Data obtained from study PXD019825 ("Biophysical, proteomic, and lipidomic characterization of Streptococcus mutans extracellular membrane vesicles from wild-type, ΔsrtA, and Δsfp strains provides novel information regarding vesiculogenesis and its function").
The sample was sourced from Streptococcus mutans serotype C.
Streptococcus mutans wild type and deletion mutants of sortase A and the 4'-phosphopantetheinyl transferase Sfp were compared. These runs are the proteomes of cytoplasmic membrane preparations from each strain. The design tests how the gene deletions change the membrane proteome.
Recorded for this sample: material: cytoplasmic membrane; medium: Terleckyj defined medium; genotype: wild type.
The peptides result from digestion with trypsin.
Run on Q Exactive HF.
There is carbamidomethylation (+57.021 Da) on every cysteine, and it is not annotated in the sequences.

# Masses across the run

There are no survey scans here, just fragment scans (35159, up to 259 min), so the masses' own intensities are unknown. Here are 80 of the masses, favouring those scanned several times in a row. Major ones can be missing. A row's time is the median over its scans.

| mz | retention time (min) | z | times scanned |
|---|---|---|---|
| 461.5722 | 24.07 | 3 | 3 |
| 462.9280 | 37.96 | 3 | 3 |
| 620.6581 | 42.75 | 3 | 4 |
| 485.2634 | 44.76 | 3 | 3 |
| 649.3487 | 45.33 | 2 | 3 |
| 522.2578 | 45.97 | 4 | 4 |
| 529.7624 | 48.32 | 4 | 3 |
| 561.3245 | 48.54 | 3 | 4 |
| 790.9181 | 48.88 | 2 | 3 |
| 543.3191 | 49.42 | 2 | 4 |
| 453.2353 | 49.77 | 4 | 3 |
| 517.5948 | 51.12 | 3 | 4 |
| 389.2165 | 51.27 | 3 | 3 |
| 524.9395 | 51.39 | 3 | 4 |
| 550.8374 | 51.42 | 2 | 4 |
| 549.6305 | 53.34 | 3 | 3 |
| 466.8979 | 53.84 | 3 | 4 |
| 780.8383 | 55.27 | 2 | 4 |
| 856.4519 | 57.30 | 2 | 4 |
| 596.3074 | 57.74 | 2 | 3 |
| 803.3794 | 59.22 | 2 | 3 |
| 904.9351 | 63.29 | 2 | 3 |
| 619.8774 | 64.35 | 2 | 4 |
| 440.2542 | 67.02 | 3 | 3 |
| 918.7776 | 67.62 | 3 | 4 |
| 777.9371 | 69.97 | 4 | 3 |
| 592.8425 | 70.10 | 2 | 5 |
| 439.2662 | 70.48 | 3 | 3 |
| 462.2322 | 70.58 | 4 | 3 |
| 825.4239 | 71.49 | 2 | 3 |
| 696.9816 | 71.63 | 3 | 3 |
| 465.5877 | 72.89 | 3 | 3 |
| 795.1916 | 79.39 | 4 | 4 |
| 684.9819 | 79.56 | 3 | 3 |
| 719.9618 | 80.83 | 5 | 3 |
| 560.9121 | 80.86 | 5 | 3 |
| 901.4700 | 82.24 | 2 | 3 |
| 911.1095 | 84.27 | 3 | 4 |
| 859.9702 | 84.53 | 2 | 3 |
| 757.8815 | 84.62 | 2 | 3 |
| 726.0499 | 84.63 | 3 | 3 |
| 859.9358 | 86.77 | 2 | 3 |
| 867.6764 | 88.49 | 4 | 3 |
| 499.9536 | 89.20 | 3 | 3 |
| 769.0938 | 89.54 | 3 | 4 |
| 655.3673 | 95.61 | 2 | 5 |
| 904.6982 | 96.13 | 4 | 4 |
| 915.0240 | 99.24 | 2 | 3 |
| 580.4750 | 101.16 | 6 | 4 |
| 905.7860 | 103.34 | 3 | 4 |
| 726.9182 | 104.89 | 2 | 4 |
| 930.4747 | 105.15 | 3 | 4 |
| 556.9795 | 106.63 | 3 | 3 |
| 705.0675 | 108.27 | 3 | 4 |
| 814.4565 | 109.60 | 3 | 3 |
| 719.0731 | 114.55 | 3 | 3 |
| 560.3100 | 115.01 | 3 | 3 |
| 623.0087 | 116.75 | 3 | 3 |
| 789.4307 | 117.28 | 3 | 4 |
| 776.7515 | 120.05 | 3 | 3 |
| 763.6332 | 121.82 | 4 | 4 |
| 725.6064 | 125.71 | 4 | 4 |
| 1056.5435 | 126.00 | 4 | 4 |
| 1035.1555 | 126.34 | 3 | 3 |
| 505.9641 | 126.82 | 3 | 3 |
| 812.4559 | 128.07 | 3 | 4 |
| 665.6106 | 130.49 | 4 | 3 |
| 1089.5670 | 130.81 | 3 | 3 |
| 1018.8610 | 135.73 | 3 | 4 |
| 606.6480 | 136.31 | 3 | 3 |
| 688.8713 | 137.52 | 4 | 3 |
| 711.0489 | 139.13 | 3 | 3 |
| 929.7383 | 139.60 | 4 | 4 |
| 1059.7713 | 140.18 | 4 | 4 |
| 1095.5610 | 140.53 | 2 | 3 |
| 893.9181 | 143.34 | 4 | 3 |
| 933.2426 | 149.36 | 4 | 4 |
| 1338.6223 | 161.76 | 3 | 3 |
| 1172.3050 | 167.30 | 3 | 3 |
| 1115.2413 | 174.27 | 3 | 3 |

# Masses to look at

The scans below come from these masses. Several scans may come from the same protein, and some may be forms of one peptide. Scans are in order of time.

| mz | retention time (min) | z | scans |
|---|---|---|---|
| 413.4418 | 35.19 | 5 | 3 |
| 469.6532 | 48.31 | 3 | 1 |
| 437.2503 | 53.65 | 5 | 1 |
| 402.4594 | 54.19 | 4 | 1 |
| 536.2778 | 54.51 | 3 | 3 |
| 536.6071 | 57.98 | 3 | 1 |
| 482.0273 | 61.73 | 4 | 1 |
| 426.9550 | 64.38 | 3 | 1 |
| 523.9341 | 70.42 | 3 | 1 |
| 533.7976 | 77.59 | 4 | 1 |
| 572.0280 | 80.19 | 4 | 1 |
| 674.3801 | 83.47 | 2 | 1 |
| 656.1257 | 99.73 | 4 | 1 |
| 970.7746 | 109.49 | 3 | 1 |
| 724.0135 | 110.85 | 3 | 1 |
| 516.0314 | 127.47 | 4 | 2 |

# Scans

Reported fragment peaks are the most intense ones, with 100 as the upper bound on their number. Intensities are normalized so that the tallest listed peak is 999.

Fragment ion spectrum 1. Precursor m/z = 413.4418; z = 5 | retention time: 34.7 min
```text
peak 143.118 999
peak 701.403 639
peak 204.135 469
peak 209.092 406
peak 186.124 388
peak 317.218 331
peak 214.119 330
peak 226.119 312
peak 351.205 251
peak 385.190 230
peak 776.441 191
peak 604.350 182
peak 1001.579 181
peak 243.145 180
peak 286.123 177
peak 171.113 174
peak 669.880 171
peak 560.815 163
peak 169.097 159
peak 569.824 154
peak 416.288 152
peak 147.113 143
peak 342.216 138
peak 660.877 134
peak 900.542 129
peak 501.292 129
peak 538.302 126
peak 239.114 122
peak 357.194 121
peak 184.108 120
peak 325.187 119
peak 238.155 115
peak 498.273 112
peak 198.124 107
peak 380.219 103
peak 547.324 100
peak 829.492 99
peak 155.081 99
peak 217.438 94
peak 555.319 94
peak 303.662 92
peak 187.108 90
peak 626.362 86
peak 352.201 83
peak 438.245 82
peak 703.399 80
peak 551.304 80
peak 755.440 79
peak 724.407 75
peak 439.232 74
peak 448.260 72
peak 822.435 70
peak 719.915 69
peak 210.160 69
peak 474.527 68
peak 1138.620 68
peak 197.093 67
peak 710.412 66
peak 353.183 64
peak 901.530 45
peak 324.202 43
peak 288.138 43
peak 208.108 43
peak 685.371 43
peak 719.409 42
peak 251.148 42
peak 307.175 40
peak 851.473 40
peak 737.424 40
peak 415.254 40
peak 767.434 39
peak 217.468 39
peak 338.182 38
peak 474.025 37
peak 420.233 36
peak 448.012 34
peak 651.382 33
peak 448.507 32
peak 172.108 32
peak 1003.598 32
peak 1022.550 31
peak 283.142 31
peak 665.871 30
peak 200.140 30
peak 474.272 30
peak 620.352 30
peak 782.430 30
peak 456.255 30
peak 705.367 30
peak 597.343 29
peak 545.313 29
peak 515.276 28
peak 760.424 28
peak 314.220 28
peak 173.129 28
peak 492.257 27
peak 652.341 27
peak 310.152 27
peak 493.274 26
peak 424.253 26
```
Possible sequences: {"AVNKVNVSLHTAKPGMVIGK": "99%"}
Source protein: Small ribosomal subunit protein uS3 (rpsC, P59186)
Peak labels: 143.12 = a2; 147.11 = y1; 155.08 = int(PG); 171.11 = b2; 186.12 = y2-H2O; 187.11 = y2-NH3; 198.12 = b4-H2O++; 200.14 = int(AK); 204.14 = y2; 214.12 = int(VN); 239.11 = int(HT); 243.15 = int(NK); 251.15 = int(LH); 286.12 = int(PGM); 288.14 = int(GMV); 310.15 = int(HTA); 317.22 = y3; 338.18 = int(SLH); 342.22 = int(VNK); 351.21 = y7++; 352.20 = int(LHT); 380.22 = y11+++; 385.19 = int(PGMV); 415.25 = y8++; 416.29 = y4; 438.25 = int(HTAK); 439.23 = int(SLHT); 456.26 = int(NKVN); 498.27 = int(PGMVI); 501.29 = y10++; 547.32 = y5; 560.82 = y11-H2O++; 569.82 = y11++; 604.35 = y6; 626.36 = b6; 660.88 = y13-H2O++; 669.88 = y13++; 701.40 = y7; 710.41 = y14-H2O++; 719.41 = y14++; 719.92 = y14++ isotope; 767.43 = y15-H2O++; 776.44 = y15++; 829.49 = y8; 900.54 = y9; 1001.58 = y10

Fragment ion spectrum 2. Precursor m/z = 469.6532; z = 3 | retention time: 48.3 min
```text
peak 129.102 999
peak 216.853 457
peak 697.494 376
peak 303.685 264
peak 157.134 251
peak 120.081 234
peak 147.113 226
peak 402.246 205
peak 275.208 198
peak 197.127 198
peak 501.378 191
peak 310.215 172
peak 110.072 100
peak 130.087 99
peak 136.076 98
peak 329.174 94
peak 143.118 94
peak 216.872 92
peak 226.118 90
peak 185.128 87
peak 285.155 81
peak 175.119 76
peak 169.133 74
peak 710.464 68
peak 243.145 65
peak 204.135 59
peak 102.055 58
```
Possible sequences: {"LAGLNKIPVIIKK": "90%"}
Source protein: ParB/RepB/Spo0J family partition protein (IGS65_007605, A0AAX1K1B7)
Peak labels: 129.10 = y1-H2O; 130.09 = y1-NH3; 147.11 = y1; 157.13 = a2; 185.13 = b2; 275.21 = y2; 285.16 = int(GLN); 310.22 = int(IPV); 501.38 = y4; 697.49 = y6; 710.46 = b7

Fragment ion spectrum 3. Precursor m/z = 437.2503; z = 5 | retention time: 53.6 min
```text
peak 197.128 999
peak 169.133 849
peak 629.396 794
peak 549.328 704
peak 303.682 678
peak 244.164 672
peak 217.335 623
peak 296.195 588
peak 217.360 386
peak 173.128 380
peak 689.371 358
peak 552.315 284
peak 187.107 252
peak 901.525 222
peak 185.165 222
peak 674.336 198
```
Possible sequences: {"EKELSQSLGLPVVIHYNKK": "60%"}
Source protein: ParB/RepB/Spo0J family partition protein (IGS65_007605, A0AAX1K1B7), if the peptide is right
Peak labels: 549.33 = y9++; 552.32 = y4; 689.37 = y5; 901.53 = y7

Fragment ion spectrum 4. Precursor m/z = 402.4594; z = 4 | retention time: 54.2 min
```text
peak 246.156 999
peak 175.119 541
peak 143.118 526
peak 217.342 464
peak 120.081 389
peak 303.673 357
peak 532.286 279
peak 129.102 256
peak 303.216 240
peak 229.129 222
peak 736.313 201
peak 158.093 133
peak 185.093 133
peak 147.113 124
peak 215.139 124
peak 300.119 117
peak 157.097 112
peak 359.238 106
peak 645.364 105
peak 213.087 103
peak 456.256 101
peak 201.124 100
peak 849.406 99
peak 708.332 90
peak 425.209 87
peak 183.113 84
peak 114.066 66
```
Possible sequences: {"SPDLDAHLVGENIAR": "99%"}
Source protein: Small ribosomal subunit protein uS3 (rpsC, P59186)
Peak labels: 157.10 = a2; 158.09 = y1-NH3; 175.12 = y1; 185.09 = b2; 213.09 = int(PD); 229.13 = y2-NH3; 246.16 = y2; 300.12 = b3; 359.24 = y3; 425.21 = b8++; 456.26 = y4-NH3; 645.36 = y12-H2O++; 708.33 = b14-NH3++; 736.31 = b7; 849.41 = b8

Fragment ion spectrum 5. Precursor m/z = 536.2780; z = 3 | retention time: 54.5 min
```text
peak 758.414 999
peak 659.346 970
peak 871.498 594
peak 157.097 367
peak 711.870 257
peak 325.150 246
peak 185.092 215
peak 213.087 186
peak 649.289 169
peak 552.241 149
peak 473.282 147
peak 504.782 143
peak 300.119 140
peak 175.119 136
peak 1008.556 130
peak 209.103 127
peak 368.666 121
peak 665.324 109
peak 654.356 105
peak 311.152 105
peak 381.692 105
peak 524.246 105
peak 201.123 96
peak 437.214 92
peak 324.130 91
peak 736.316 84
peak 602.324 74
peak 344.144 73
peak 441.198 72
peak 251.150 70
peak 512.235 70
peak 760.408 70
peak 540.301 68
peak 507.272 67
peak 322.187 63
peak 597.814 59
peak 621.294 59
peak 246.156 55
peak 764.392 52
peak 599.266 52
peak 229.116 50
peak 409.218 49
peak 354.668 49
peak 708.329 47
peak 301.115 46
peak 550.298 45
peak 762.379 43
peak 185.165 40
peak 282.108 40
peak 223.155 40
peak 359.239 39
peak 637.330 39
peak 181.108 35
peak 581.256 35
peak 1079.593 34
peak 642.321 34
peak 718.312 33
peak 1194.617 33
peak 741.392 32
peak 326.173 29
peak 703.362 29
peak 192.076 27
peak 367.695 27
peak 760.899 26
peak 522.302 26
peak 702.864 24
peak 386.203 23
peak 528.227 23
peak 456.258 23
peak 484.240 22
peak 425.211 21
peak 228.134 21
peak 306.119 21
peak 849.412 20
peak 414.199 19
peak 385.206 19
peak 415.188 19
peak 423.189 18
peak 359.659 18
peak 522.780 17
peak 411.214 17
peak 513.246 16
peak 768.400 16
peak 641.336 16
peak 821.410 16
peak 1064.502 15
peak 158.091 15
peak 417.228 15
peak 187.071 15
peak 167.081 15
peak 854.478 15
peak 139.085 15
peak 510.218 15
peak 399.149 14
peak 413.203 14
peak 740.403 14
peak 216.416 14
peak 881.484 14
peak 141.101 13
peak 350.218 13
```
The same neutral mass as scan 4, in a different charge state and at about the same time. Shared peaks include scan 4's b2, b3, b8, b8++, y1, y2 and y3.
Possible sequences: {"SPDLDAHLVGENIAR": "99%"}
Source protein: Small ribosomal subunit protein uS3 (rpsC, P59186)
Peak labels: 157.10 = a2; 158.09 = y1-NH3; 167.08 = b2-H2O; 175.12 = y1; 181.11 = int(AH-CO); 185.09 = b2; 187.07 = int(DA); 201.12 = int(DL-CO); 209.10 = int(AH); 213.09 = int(PD); 223.16 = int(HL-CO); 228.13 = int(NI); 229.12 = int(DL); 246.16 = y2; 251.15 = int(HL); 282.11 = b3-H2O; 300.12 = b3; 301.12 = int(GEN); 322.19 = int(AHL); 324.13 = int(DAH); 326.17 = int(PDL); 344.14 = int(DLD); 350.22 = int(HLV); 359.24 = y3; 359.66 = b7-H2O++; 368.67 = b7++; 385.21 = a4; 413.20 = b4; 414.20 = int(GENI); 425.21 = b8++; 437.21 = int(LDAH); 441.20 = int(PDLD); 456.26 = y4-NH3; 473.28 = y4; 504.78 = y9++; 510.22 = b5-H2O; 512.24 = int(PDLDA); 528.23 = b5; 540.30 = y10++; 581.26 = b6-H2O; 597.81 = y11++; 599.27 = b6; 602.32 = y5; 641.34 = y6-H2O; 642.32 = y6-NH3; 649.29 = int(PDLDAH); 654.36 = y12++; 659.35 = y6; 702.86 = y13-H2O++; 703.36 = y13-NH3++; 711.87 = y13++; 718.31 = b7-H2O; 740.40 = y7-H2O; 741.39 = y7-NH3; 758.41 = y7; 821.41 = a8; 849.41 = b8; 854.48 = y8-NH3; 871.50 = y8; 1008.56 = y9; 1079.59 = y10; 1194.62 = y11

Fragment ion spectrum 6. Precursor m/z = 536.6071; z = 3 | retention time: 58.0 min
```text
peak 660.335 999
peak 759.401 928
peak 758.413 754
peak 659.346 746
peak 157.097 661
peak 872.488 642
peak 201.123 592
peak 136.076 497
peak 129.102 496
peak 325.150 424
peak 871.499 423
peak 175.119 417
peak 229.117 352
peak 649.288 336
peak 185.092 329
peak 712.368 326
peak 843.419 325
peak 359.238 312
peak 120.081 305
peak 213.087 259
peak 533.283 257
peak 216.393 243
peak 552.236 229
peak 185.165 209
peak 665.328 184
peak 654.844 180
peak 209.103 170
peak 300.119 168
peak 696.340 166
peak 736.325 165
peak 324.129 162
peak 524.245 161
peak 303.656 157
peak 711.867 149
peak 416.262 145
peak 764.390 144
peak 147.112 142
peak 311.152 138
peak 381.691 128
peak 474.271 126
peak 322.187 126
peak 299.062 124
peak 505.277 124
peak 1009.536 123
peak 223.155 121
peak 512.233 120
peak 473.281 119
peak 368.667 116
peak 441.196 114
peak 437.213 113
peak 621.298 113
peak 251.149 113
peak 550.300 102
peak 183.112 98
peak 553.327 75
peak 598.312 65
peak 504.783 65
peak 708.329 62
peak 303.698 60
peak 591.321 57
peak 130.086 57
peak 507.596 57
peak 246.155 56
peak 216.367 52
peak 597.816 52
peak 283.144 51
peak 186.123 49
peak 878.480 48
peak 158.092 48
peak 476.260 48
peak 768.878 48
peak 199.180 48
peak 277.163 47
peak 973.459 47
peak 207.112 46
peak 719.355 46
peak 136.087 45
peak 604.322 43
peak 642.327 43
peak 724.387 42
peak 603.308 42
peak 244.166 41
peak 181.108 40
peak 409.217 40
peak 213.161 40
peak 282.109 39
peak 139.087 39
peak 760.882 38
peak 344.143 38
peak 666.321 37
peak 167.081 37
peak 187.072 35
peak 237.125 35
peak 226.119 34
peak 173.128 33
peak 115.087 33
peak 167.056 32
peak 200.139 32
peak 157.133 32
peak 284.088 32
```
Against scan 5, this peptide measures about 0.99 Da heavier. The peaks in common include that scan's b2, b3, b7++, y1, y2 and y3. Shifted by that mass: that scan's y4 to 474.27, y5 to 603.31, y6 to 660.34, y7 to 759.40, y8 to 872.49.
Possible sequences: {"SPDLDAHLVGEN[+0.9840]IAR": "98%"}
Source protein: Small ribosomal subunit protein uS3 (rpsC, P59186)
Peak labels: 157.10 = a2; 158.09 = y1-NH3; 167.08 = b2-H2O; 175.12 = y1; 185.09 = b2; 246.16 = y2; 282.11 = b3-H2O; 300.12 = b3; 322.19 = int(AHL); 324.13 = int(DAH); 344.14 = int(DLD); 359.24 = y3; 368.67 = b7++; 437.21 = int(LDAH); 441.20 = int(PDLD); 474.27 = y4; 505.28 = y9++; 507.60 = y14+++; 512.23 = int(PDLDA); 598.31 = y11++; 603.31 = y5; 642.33 = y6-H2O; 654.84 = y12++; 660.34 = y6; 708.33 = a7; 712.37 = y13++; 736.33 = b7; 759.40 = y7; 760.88 = y14++; 872.49 = y8; 1009.54 = y9

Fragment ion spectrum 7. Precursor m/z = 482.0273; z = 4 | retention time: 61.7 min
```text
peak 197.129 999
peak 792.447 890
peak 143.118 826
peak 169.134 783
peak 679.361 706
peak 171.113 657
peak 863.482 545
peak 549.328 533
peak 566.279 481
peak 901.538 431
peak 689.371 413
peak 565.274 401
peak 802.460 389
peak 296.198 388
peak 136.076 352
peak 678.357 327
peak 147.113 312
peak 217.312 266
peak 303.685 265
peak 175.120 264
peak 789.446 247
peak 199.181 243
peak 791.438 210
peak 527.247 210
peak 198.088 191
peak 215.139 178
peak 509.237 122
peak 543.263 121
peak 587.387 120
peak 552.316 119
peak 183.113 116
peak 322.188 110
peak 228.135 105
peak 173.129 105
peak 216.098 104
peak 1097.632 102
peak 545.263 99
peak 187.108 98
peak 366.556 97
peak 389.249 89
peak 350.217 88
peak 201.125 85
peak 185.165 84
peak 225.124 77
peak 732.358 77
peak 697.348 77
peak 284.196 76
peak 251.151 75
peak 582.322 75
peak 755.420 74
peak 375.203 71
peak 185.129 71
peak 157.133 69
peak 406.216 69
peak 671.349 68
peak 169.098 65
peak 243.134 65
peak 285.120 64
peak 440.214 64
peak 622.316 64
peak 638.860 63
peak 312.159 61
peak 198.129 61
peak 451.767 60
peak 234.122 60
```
Possible sequences: {"ELSQSLGLPVVIHYNKK": "99%"}
Source protein: ParB/RepB/Spo0J family partition protein (IGS65_007605, A0AAX1K1B7)
Peak labels: 136.08 = imm(Y); 147.11 = y1; 215.14 = a2; 225.12 = b2-H2O; 243.13 = b2; 284.20 = int(LGL); 296.20 = int(PVV); 312.16 = b3-H2O; 350.22 = int(VIH); 366.56 = y9+++; 389.25 = y3; 440.21 = b4-H2O; 527.25 = b5-H2O; 545.26 = b5; 549.33 = y9++; 552.32 = y4; 689.37 = y5; 697.35 = b7-H2O; 789.45 = y14-H2O++; 802.46 = y6; 901.54 = y7; 1097.63 = y9

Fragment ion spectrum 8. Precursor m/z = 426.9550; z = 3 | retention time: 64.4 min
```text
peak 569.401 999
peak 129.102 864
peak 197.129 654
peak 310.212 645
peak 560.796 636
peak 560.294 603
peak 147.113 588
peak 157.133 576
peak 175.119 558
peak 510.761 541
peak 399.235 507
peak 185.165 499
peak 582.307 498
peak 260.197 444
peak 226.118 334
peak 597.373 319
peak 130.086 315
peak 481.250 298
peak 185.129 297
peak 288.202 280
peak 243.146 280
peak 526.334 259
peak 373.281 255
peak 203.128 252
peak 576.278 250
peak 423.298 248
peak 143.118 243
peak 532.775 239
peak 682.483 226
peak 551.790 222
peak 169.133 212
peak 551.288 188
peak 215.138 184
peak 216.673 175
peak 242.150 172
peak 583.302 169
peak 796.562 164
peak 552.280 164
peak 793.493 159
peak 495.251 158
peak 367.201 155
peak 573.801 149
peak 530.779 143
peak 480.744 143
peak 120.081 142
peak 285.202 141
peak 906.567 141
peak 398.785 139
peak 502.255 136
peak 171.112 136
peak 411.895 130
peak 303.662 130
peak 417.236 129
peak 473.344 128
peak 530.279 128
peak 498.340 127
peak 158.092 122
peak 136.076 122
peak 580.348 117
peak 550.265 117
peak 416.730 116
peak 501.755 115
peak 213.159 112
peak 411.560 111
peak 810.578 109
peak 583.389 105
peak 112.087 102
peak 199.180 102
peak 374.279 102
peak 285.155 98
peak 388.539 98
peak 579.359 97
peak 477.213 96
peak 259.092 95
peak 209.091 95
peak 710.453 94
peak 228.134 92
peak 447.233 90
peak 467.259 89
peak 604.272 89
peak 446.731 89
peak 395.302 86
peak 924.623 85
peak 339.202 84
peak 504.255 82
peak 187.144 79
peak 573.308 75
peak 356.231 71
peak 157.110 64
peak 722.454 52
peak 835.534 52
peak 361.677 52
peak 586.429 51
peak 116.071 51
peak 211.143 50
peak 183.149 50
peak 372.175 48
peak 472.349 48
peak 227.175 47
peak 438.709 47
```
Relative to scan 2, this peptide measures about 128.09 Da lighter. Shared peaks include scan 2's b2, b7 and y1. Shifted by that mass: that scan's y4 to 373.28 (y3 here), y6 to 569.40 (y5 here).
Possible sequences: {"LAGLNKIPVIIK": "99%"}
Source protein: ParB/RepB/Spo0J family partition protein (IGS65_007605, A0AAX1K1B7)
Peak labels: 129.10 = y1-H2O; 130.09 = y1-NH3; 147.11 = y1; 157.13 = a2; 185.13 = b2; 187.14 = y3++; 242.15 = b3; 260.20 = y2; 285.16 = int(GLN); 285.20 = y5++; 310.21 = int(IPV); 356.23 = int(LNK); 373.28 = y3; 423.30 = int(IPVI); 472.35 = y4; 569.40 = y5; 579.36 = b6-H2O; 580.35 = b6-NH3; 583.39 = y11++; 597.37 = b6; 682.48 = y6; 710.45 = b7; 810.58 = y7; 906.57 = b9; 924.62 = y8
Probable co-eluting peptide: IEELPLLVVKK [z=3] - 372.18 = b3; 374.28 = y3; 473.34 = y4; 586.43 = y5; 796.56 = y7

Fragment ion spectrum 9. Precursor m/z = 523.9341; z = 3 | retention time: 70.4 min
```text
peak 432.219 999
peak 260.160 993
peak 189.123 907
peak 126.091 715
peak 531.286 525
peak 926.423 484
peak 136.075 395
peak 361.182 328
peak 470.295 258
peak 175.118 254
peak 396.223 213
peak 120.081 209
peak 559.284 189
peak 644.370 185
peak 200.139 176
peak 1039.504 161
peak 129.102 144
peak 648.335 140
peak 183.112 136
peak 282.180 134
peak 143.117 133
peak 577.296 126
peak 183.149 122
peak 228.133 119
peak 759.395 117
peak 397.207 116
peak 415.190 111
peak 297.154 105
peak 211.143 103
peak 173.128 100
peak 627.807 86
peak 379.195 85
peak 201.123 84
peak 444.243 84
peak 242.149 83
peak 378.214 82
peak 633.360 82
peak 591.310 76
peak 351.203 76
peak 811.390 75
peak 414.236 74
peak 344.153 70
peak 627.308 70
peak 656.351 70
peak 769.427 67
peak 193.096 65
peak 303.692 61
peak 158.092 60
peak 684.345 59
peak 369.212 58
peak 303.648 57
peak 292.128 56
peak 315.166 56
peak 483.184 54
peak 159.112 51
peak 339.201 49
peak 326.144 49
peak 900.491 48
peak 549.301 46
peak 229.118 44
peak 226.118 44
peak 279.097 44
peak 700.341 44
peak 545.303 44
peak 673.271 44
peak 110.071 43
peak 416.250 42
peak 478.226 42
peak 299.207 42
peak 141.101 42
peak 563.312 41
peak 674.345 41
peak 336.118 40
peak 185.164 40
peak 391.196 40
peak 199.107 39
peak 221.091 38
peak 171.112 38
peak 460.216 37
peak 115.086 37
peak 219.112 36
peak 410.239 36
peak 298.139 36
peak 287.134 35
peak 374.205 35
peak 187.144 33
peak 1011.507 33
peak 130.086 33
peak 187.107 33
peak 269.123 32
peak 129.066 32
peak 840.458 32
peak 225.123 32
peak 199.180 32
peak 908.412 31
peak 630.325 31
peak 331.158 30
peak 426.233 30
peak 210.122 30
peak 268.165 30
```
Possible sequences: {"KSDIFGYDLVAGER": "99%"}
Source protein: ParB/RepB/Spo0J family partition protein (IGS65_007605, A0AAX1K1B7)
Peak labels: 120.08 = imm(F); 136.08 = imm(Y); 158.09 = y1-NH3; 175.12 = y1; 199.11 = b2-NH3; 228.13 = int(VAG); 287.13 = y2-NH3; 331.16 = b3; 336.12 = int(GYD); 344.15 = y3-NH3; 361.18 = y3; 415.19 = y4-NH3; 416.25 = a4; 426.23 = b4-H2O; 432.22 = y4; 444.24 = b4; 483.18 = int(FGYD); 531.29 = y5; 563.31 = a5; 591.31 = b5; 630.33 = b6-H2O; 644.37 = y6; 648.34 = b6; 759.40 = y7; 811.39 = b7; 908.41 = b8-H2O; 926.42 = b8; 1011.51 = a9; 1039.50 = b9

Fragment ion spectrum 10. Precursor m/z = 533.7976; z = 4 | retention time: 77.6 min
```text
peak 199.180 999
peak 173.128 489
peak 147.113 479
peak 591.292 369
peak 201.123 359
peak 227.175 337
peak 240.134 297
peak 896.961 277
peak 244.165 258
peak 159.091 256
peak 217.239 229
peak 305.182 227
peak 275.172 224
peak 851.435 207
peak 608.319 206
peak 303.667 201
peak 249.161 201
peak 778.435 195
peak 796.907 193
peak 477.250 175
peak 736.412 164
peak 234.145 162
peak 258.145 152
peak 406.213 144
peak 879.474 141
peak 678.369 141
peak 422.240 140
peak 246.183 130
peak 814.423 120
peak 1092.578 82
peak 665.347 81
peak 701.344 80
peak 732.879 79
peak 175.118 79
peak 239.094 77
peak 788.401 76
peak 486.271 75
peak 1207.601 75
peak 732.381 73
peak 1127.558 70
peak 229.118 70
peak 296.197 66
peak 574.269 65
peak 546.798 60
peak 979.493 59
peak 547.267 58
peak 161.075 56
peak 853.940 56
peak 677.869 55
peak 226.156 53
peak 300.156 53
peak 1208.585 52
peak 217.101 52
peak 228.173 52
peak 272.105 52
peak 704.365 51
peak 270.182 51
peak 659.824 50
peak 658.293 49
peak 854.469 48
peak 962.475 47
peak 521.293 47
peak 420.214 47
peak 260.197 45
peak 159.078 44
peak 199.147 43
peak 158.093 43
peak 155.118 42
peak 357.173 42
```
Possible sequences: {"LLLSIEKQDLQDKWFQK": "99%"}
Source protein: ParB/RepB/Spo0J family partition protein (IGS65_007605, A0AAX1K1B7)
Peak labels: 147.11 = y1; 159.09 = imm(W); 173.13 = int(LS-CO); 199.18 = a2; 201.12 = int(LS); 227.18 = b2; 229.12 = int(DL); 258.15 = y2-NH3; 275.17 = y2; 357.17 = int(QDL); 422.24 = y3; 546.80 = y8++; 591.29 = y4-NH3; 608.32 = y4; 659.82 = y10-NH3++; 732.38 = y11++; 732.88 = y11++ isotope; 736.41 = y5; 788.40 = y12-NH3++; 796.91 = y12++; 851.44 = y6; 896.96 = y14++; 962.48 = y7-NH3; 979.49 = y7; 1092.58 = y8; 1207.60 = y9

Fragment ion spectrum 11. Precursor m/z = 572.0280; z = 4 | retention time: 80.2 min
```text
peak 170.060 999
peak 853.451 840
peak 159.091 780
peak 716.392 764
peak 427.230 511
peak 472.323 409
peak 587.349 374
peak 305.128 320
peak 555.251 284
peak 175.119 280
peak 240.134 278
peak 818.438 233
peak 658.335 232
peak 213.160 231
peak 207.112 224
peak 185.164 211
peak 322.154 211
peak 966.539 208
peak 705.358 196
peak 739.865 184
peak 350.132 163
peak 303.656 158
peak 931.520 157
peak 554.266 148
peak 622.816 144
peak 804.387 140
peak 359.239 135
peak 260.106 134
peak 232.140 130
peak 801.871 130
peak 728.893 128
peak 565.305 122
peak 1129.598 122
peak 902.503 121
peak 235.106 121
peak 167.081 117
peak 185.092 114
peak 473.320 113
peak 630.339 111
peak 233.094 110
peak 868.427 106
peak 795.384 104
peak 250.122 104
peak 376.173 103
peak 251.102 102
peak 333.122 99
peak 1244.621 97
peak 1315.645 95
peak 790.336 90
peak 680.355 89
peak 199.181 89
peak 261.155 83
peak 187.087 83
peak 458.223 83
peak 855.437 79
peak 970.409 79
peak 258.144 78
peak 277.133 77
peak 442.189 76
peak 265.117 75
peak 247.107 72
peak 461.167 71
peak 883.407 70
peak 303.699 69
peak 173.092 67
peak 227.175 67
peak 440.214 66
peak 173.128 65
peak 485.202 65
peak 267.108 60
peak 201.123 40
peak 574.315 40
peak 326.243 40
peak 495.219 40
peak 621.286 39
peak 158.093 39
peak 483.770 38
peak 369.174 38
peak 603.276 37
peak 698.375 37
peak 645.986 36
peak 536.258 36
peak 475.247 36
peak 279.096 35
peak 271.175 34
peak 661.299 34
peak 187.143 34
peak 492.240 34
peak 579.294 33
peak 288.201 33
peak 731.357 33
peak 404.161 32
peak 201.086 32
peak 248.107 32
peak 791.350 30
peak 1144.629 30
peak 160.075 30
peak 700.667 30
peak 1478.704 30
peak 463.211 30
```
Possible sequences: {"WYAEKEYADYLHEDLAIR": "99%"}
Source protein: Small ribosomal subunit protein uS3 (rpsC, P59186)
Peak labels: 158.09 = y1-NH3; 159.09 = imm(W); 173.09 = int(AE-CO); 175.12 = y1; 201.09 = int(AE); 207.11 = int(YA-CO); 235.11 = int(YA); 240.13 = int(EK-H2O); 251.10 = int(DY-CO); 258.14 = int(EK); 267.11 = int(HE); 271.18 = y2-NH3; 279.10 = int(DY); 288.20 = y2; 322.15 = a2; 350.13 = int(YAD); 359.24 = y3; 427.23 = y7++; 458.22 = int(AEKE); 472.32 = y4; 483.77 = y8++; 495.22 = int(LHED); 565.31 = y9++; 579.29 = y14+++; 587.35 = y5; 622.82 = y10++; 645.99 = y16+++; 658.34 = y11++; 661.30 = b5-NH3; 698.38 = y6-H2O; 716.39 = y6; 731.36 = y12-NH3++; 739.87 = y12++; 790.34 = b6-NH3; 795.38 = y13-H2O++; 804.39 = y13++; 853.45 = y7; 868.43 = y14++; 966.54 = y8; 1129.60 = y9; 1244.62 = y10; 1315.65 = y11
Probable co-eluting peptide: VLILMVVDNK [z=2] - 213.16 = b2; 261.16 = y2; 326.24 = b3; 475.25 = y4; 574.32 = y5; 705.36 = y6; 818.44 = y7; 931.52 = y8

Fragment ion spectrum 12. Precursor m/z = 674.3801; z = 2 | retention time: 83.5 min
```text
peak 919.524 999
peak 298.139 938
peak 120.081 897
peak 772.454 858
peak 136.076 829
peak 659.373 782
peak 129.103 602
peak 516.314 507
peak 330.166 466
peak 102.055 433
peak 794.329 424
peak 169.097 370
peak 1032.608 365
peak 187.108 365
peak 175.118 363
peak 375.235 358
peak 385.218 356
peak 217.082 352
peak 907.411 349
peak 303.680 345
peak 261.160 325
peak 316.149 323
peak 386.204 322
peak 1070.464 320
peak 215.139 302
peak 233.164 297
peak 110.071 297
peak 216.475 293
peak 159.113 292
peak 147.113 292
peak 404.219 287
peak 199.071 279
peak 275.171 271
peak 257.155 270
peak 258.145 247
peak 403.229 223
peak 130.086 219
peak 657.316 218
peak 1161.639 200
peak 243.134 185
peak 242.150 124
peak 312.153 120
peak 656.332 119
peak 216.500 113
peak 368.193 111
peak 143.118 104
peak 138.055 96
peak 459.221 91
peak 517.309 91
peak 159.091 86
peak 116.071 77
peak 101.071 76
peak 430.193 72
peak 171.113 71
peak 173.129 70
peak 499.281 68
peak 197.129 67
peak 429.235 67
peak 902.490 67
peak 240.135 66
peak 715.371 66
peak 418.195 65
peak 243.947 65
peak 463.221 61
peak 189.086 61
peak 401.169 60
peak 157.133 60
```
Possible sequences: {"SVEIKAMLELSK": "90%"}
Source protein: DNA repair protein RadC (radC, A0AAX1K3Y8)
Peak labels: 102.06 = imm(E); 129.10 = y1-H2O; 130.09 = y1-NH3; 147.11 = y1; 159.11 = a2; 169.10 = b2-H2O; 187.11 = b2; 298.14 = b3-H2O; 312.15 = int(ELS-H2O); 316.15 = b3; 330.17 = int(ELS); 429.24 = b4; 902.49 = y8-NH3; 919.52 = y8; 1032.61 = y9; 1161.64 = y10

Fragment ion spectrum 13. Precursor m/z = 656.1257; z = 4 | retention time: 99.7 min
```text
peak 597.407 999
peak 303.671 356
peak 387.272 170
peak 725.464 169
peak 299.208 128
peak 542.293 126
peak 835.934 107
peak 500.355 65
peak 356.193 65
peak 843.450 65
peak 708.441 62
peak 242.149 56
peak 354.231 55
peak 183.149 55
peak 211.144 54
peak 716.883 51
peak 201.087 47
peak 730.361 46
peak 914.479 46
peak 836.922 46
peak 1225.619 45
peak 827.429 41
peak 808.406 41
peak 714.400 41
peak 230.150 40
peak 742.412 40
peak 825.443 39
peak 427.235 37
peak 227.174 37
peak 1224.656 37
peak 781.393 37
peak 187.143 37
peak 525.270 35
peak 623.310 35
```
Possible sequences: {"TKELEELAQSIKENGLIQPIIVR": "90%"}
Source protein: ParB/RepB/Spo0J family partition protein (IGS65_007605, A0AAX1K1B7)
Peak labels: 183.15 = int(PI-CO); 211.14 = int(PI); 227.17 = int(LI); 230.15 = b2; 242.15 = int(IQ); 299.21 = y5++; 387.27 = y3; 500.36 = y4; 597.41 = y5; 708.44 = y6-NH3; 725.46 = y6; 730.36 = b6; 835.93 = b15++; 843.45 = b7; 914.48 = b8; 1224.66 = b11-H2O; 1225.62 = b11-NH3

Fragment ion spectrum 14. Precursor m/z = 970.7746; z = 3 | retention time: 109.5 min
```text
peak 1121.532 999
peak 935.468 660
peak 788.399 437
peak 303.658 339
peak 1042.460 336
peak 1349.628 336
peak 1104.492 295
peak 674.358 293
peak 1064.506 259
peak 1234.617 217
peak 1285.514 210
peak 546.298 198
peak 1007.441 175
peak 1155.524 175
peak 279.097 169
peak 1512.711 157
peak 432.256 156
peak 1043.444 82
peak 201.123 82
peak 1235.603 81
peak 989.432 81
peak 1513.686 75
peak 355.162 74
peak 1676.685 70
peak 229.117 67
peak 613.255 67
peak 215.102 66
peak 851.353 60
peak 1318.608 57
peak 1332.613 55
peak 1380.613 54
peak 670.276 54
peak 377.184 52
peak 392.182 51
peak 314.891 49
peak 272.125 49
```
Possible sequences: {"GTGSNDVGYGVYDLYDLGEFNQNGTVR": "99%"}
Source protein: Alpha-amylase (IGS65_000785, A0AAX1K3C9)
Peak labels: 201.12 = int(TV); 215.10 = int(DV); 229.12 = int(DL); 272.13 = int(DVG); 279.10 = int(YD); 377.18 = int(VGYG); 392.18 = int(YDL); 432.26 = y4; 546.30 = y5; 613.26 = b7-H2O; 670.28 = b8-H2O; 674.36 = y6; 788.40 = y7; 851.35 = b9; 935.47 = y8; 989.43 = b11-H2O; 1007.44 = b11; 1064.51 = y9; 1121.53 = y10; 1234.62 = y11; 1332.61 = y12-NH3; 1380.61 = b14-H2O; 1512.71 = y13

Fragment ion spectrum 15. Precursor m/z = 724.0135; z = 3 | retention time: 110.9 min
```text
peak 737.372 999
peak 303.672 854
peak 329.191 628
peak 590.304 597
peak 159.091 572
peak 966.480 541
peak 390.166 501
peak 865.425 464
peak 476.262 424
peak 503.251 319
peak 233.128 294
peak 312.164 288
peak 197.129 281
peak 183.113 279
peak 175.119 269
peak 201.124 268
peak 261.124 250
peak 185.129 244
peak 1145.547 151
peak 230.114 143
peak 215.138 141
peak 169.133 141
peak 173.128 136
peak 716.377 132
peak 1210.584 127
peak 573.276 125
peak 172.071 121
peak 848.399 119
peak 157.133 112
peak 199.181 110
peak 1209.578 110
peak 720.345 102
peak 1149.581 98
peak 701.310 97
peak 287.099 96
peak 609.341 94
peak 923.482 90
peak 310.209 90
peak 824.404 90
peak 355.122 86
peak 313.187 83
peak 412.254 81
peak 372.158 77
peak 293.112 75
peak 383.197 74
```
Possible sequences: {"ISEPYEIEGWTQFNFPGR": "99%"}
Source protein: Alpha-amylase (IGS65_000785, A0AAX1K3C9)
Peak labels: 159.09 = imm(W); 173.13 = a2; 175.12 = y1; 183.11 = b2-H2O; 201.12 = b2; 230.11 = int(TQ); 233.13 = int(PY-CO); 261.12 = int(PY); 293.11 = int(YE); 312.16 = y3-NH3; 329.19 = y3; 372.16 = int(EPY-H2O); 390.17 = int(EPY); 476.26 = y4; 503.25 = int(PYEI); 573.28 = y5-NH3; 590.30 = y5; 701.31 = b6-H2O; 720.35 = y6-NH3; 737.37 = y6; 848.40 = y7-NH3; 865.43 = y7; 966.48 = y8; 1209.58 = y10; 1210.58 = y10 isotope

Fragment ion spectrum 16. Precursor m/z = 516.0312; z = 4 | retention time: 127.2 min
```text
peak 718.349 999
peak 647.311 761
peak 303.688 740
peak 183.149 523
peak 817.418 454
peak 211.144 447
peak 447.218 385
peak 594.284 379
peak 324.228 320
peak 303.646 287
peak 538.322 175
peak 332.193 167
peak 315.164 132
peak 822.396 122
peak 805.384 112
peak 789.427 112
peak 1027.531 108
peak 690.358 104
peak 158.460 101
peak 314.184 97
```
Possible sequences: not identified

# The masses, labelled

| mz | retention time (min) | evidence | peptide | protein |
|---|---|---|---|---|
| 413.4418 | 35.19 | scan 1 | AVNKVNVSLHTAKPGMVIGK | rpsC |
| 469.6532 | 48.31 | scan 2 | LAGLNKIPVIIKK | ParB/RepB/Spo0J family partition protein (A0AAX1K1B7) |
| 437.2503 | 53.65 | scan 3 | EKELSQSLGLPVVIHYNKK (uncertain) | ParB/RepB/Spo0J family partition protein (A0AAX1K1B7), if the peptide is right |
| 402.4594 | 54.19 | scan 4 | SPDLDAHLVGENIAR | rpsC |
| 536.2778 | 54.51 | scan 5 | SPDLDAHLVGENIAR | rpsC |
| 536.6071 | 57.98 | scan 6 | SPDLDAHLVGEN[+0.9840]IAR | rpsC |
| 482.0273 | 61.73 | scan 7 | ELSQSLGLPVVIHYNKK | ParB/RepB/Spo0J family partition protein (A0AAX1K1B7) |
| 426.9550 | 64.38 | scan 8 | LAGLNKIPVIIK | ParB/RepB/Spo0J family partition protein (A0AAX1K1B7) |
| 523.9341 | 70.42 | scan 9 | KSDIFGYDLVAGER | ParB/RepB/Spo0J family partition protein (A0AAX1K1B7) |
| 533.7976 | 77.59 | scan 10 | LLLSIEKQDLQDKWFQK | ParB/RepB/Spo0J family partition protein (A0AAX1K1B7) |
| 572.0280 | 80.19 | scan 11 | WYAEKEYADYLHEDLAIR | rpsC |
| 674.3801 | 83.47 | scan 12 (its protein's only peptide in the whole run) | SVEIKAMLELSK | radC (rests on one peptide) |
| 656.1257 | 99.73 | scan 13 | TKELEELAQSIKENGLIQPIIVR | ParB/RepB/Spo0J family partition protein (A0AAX1K1B7) |
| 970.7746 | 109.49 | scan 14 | GTGSNDVGYGVYDLYDLGEFNQNGTVR | Alpha-amylase (A0AAX1K3C9) |
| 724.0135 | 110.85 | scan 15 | ISEPYEIEGWTQFNFPGR | Alpha-amylase (A0AAX1K3C9) |
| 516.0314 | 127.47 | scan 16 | unknown | - |

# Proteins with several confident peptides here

- Scans 1, 4, 5, 6 and 11: 3 peptides of Small ribosomal subunit protein uS3 (rpsC, P59186). These scans cover residues 22-39, 59-78 and 107-121 of its 217 residues.
- Scans 2, 7, 8, 9, 10 and 13: 6 peptides of ParB/RepB/Spo0J family partition protein (IGS65_007605, A0AAX1K1B7). These scans cover residues 27-63, 70-82, 165-181 and 218-234 of its 257 residues. Scan 3 may belong here too.
- Scans 14 and 15: 2 peptides of Alpha-amylase (IGS65_000785, A0AAX1K3C9). These scans cover residues 47-73 and 128-145 of its 486 residues.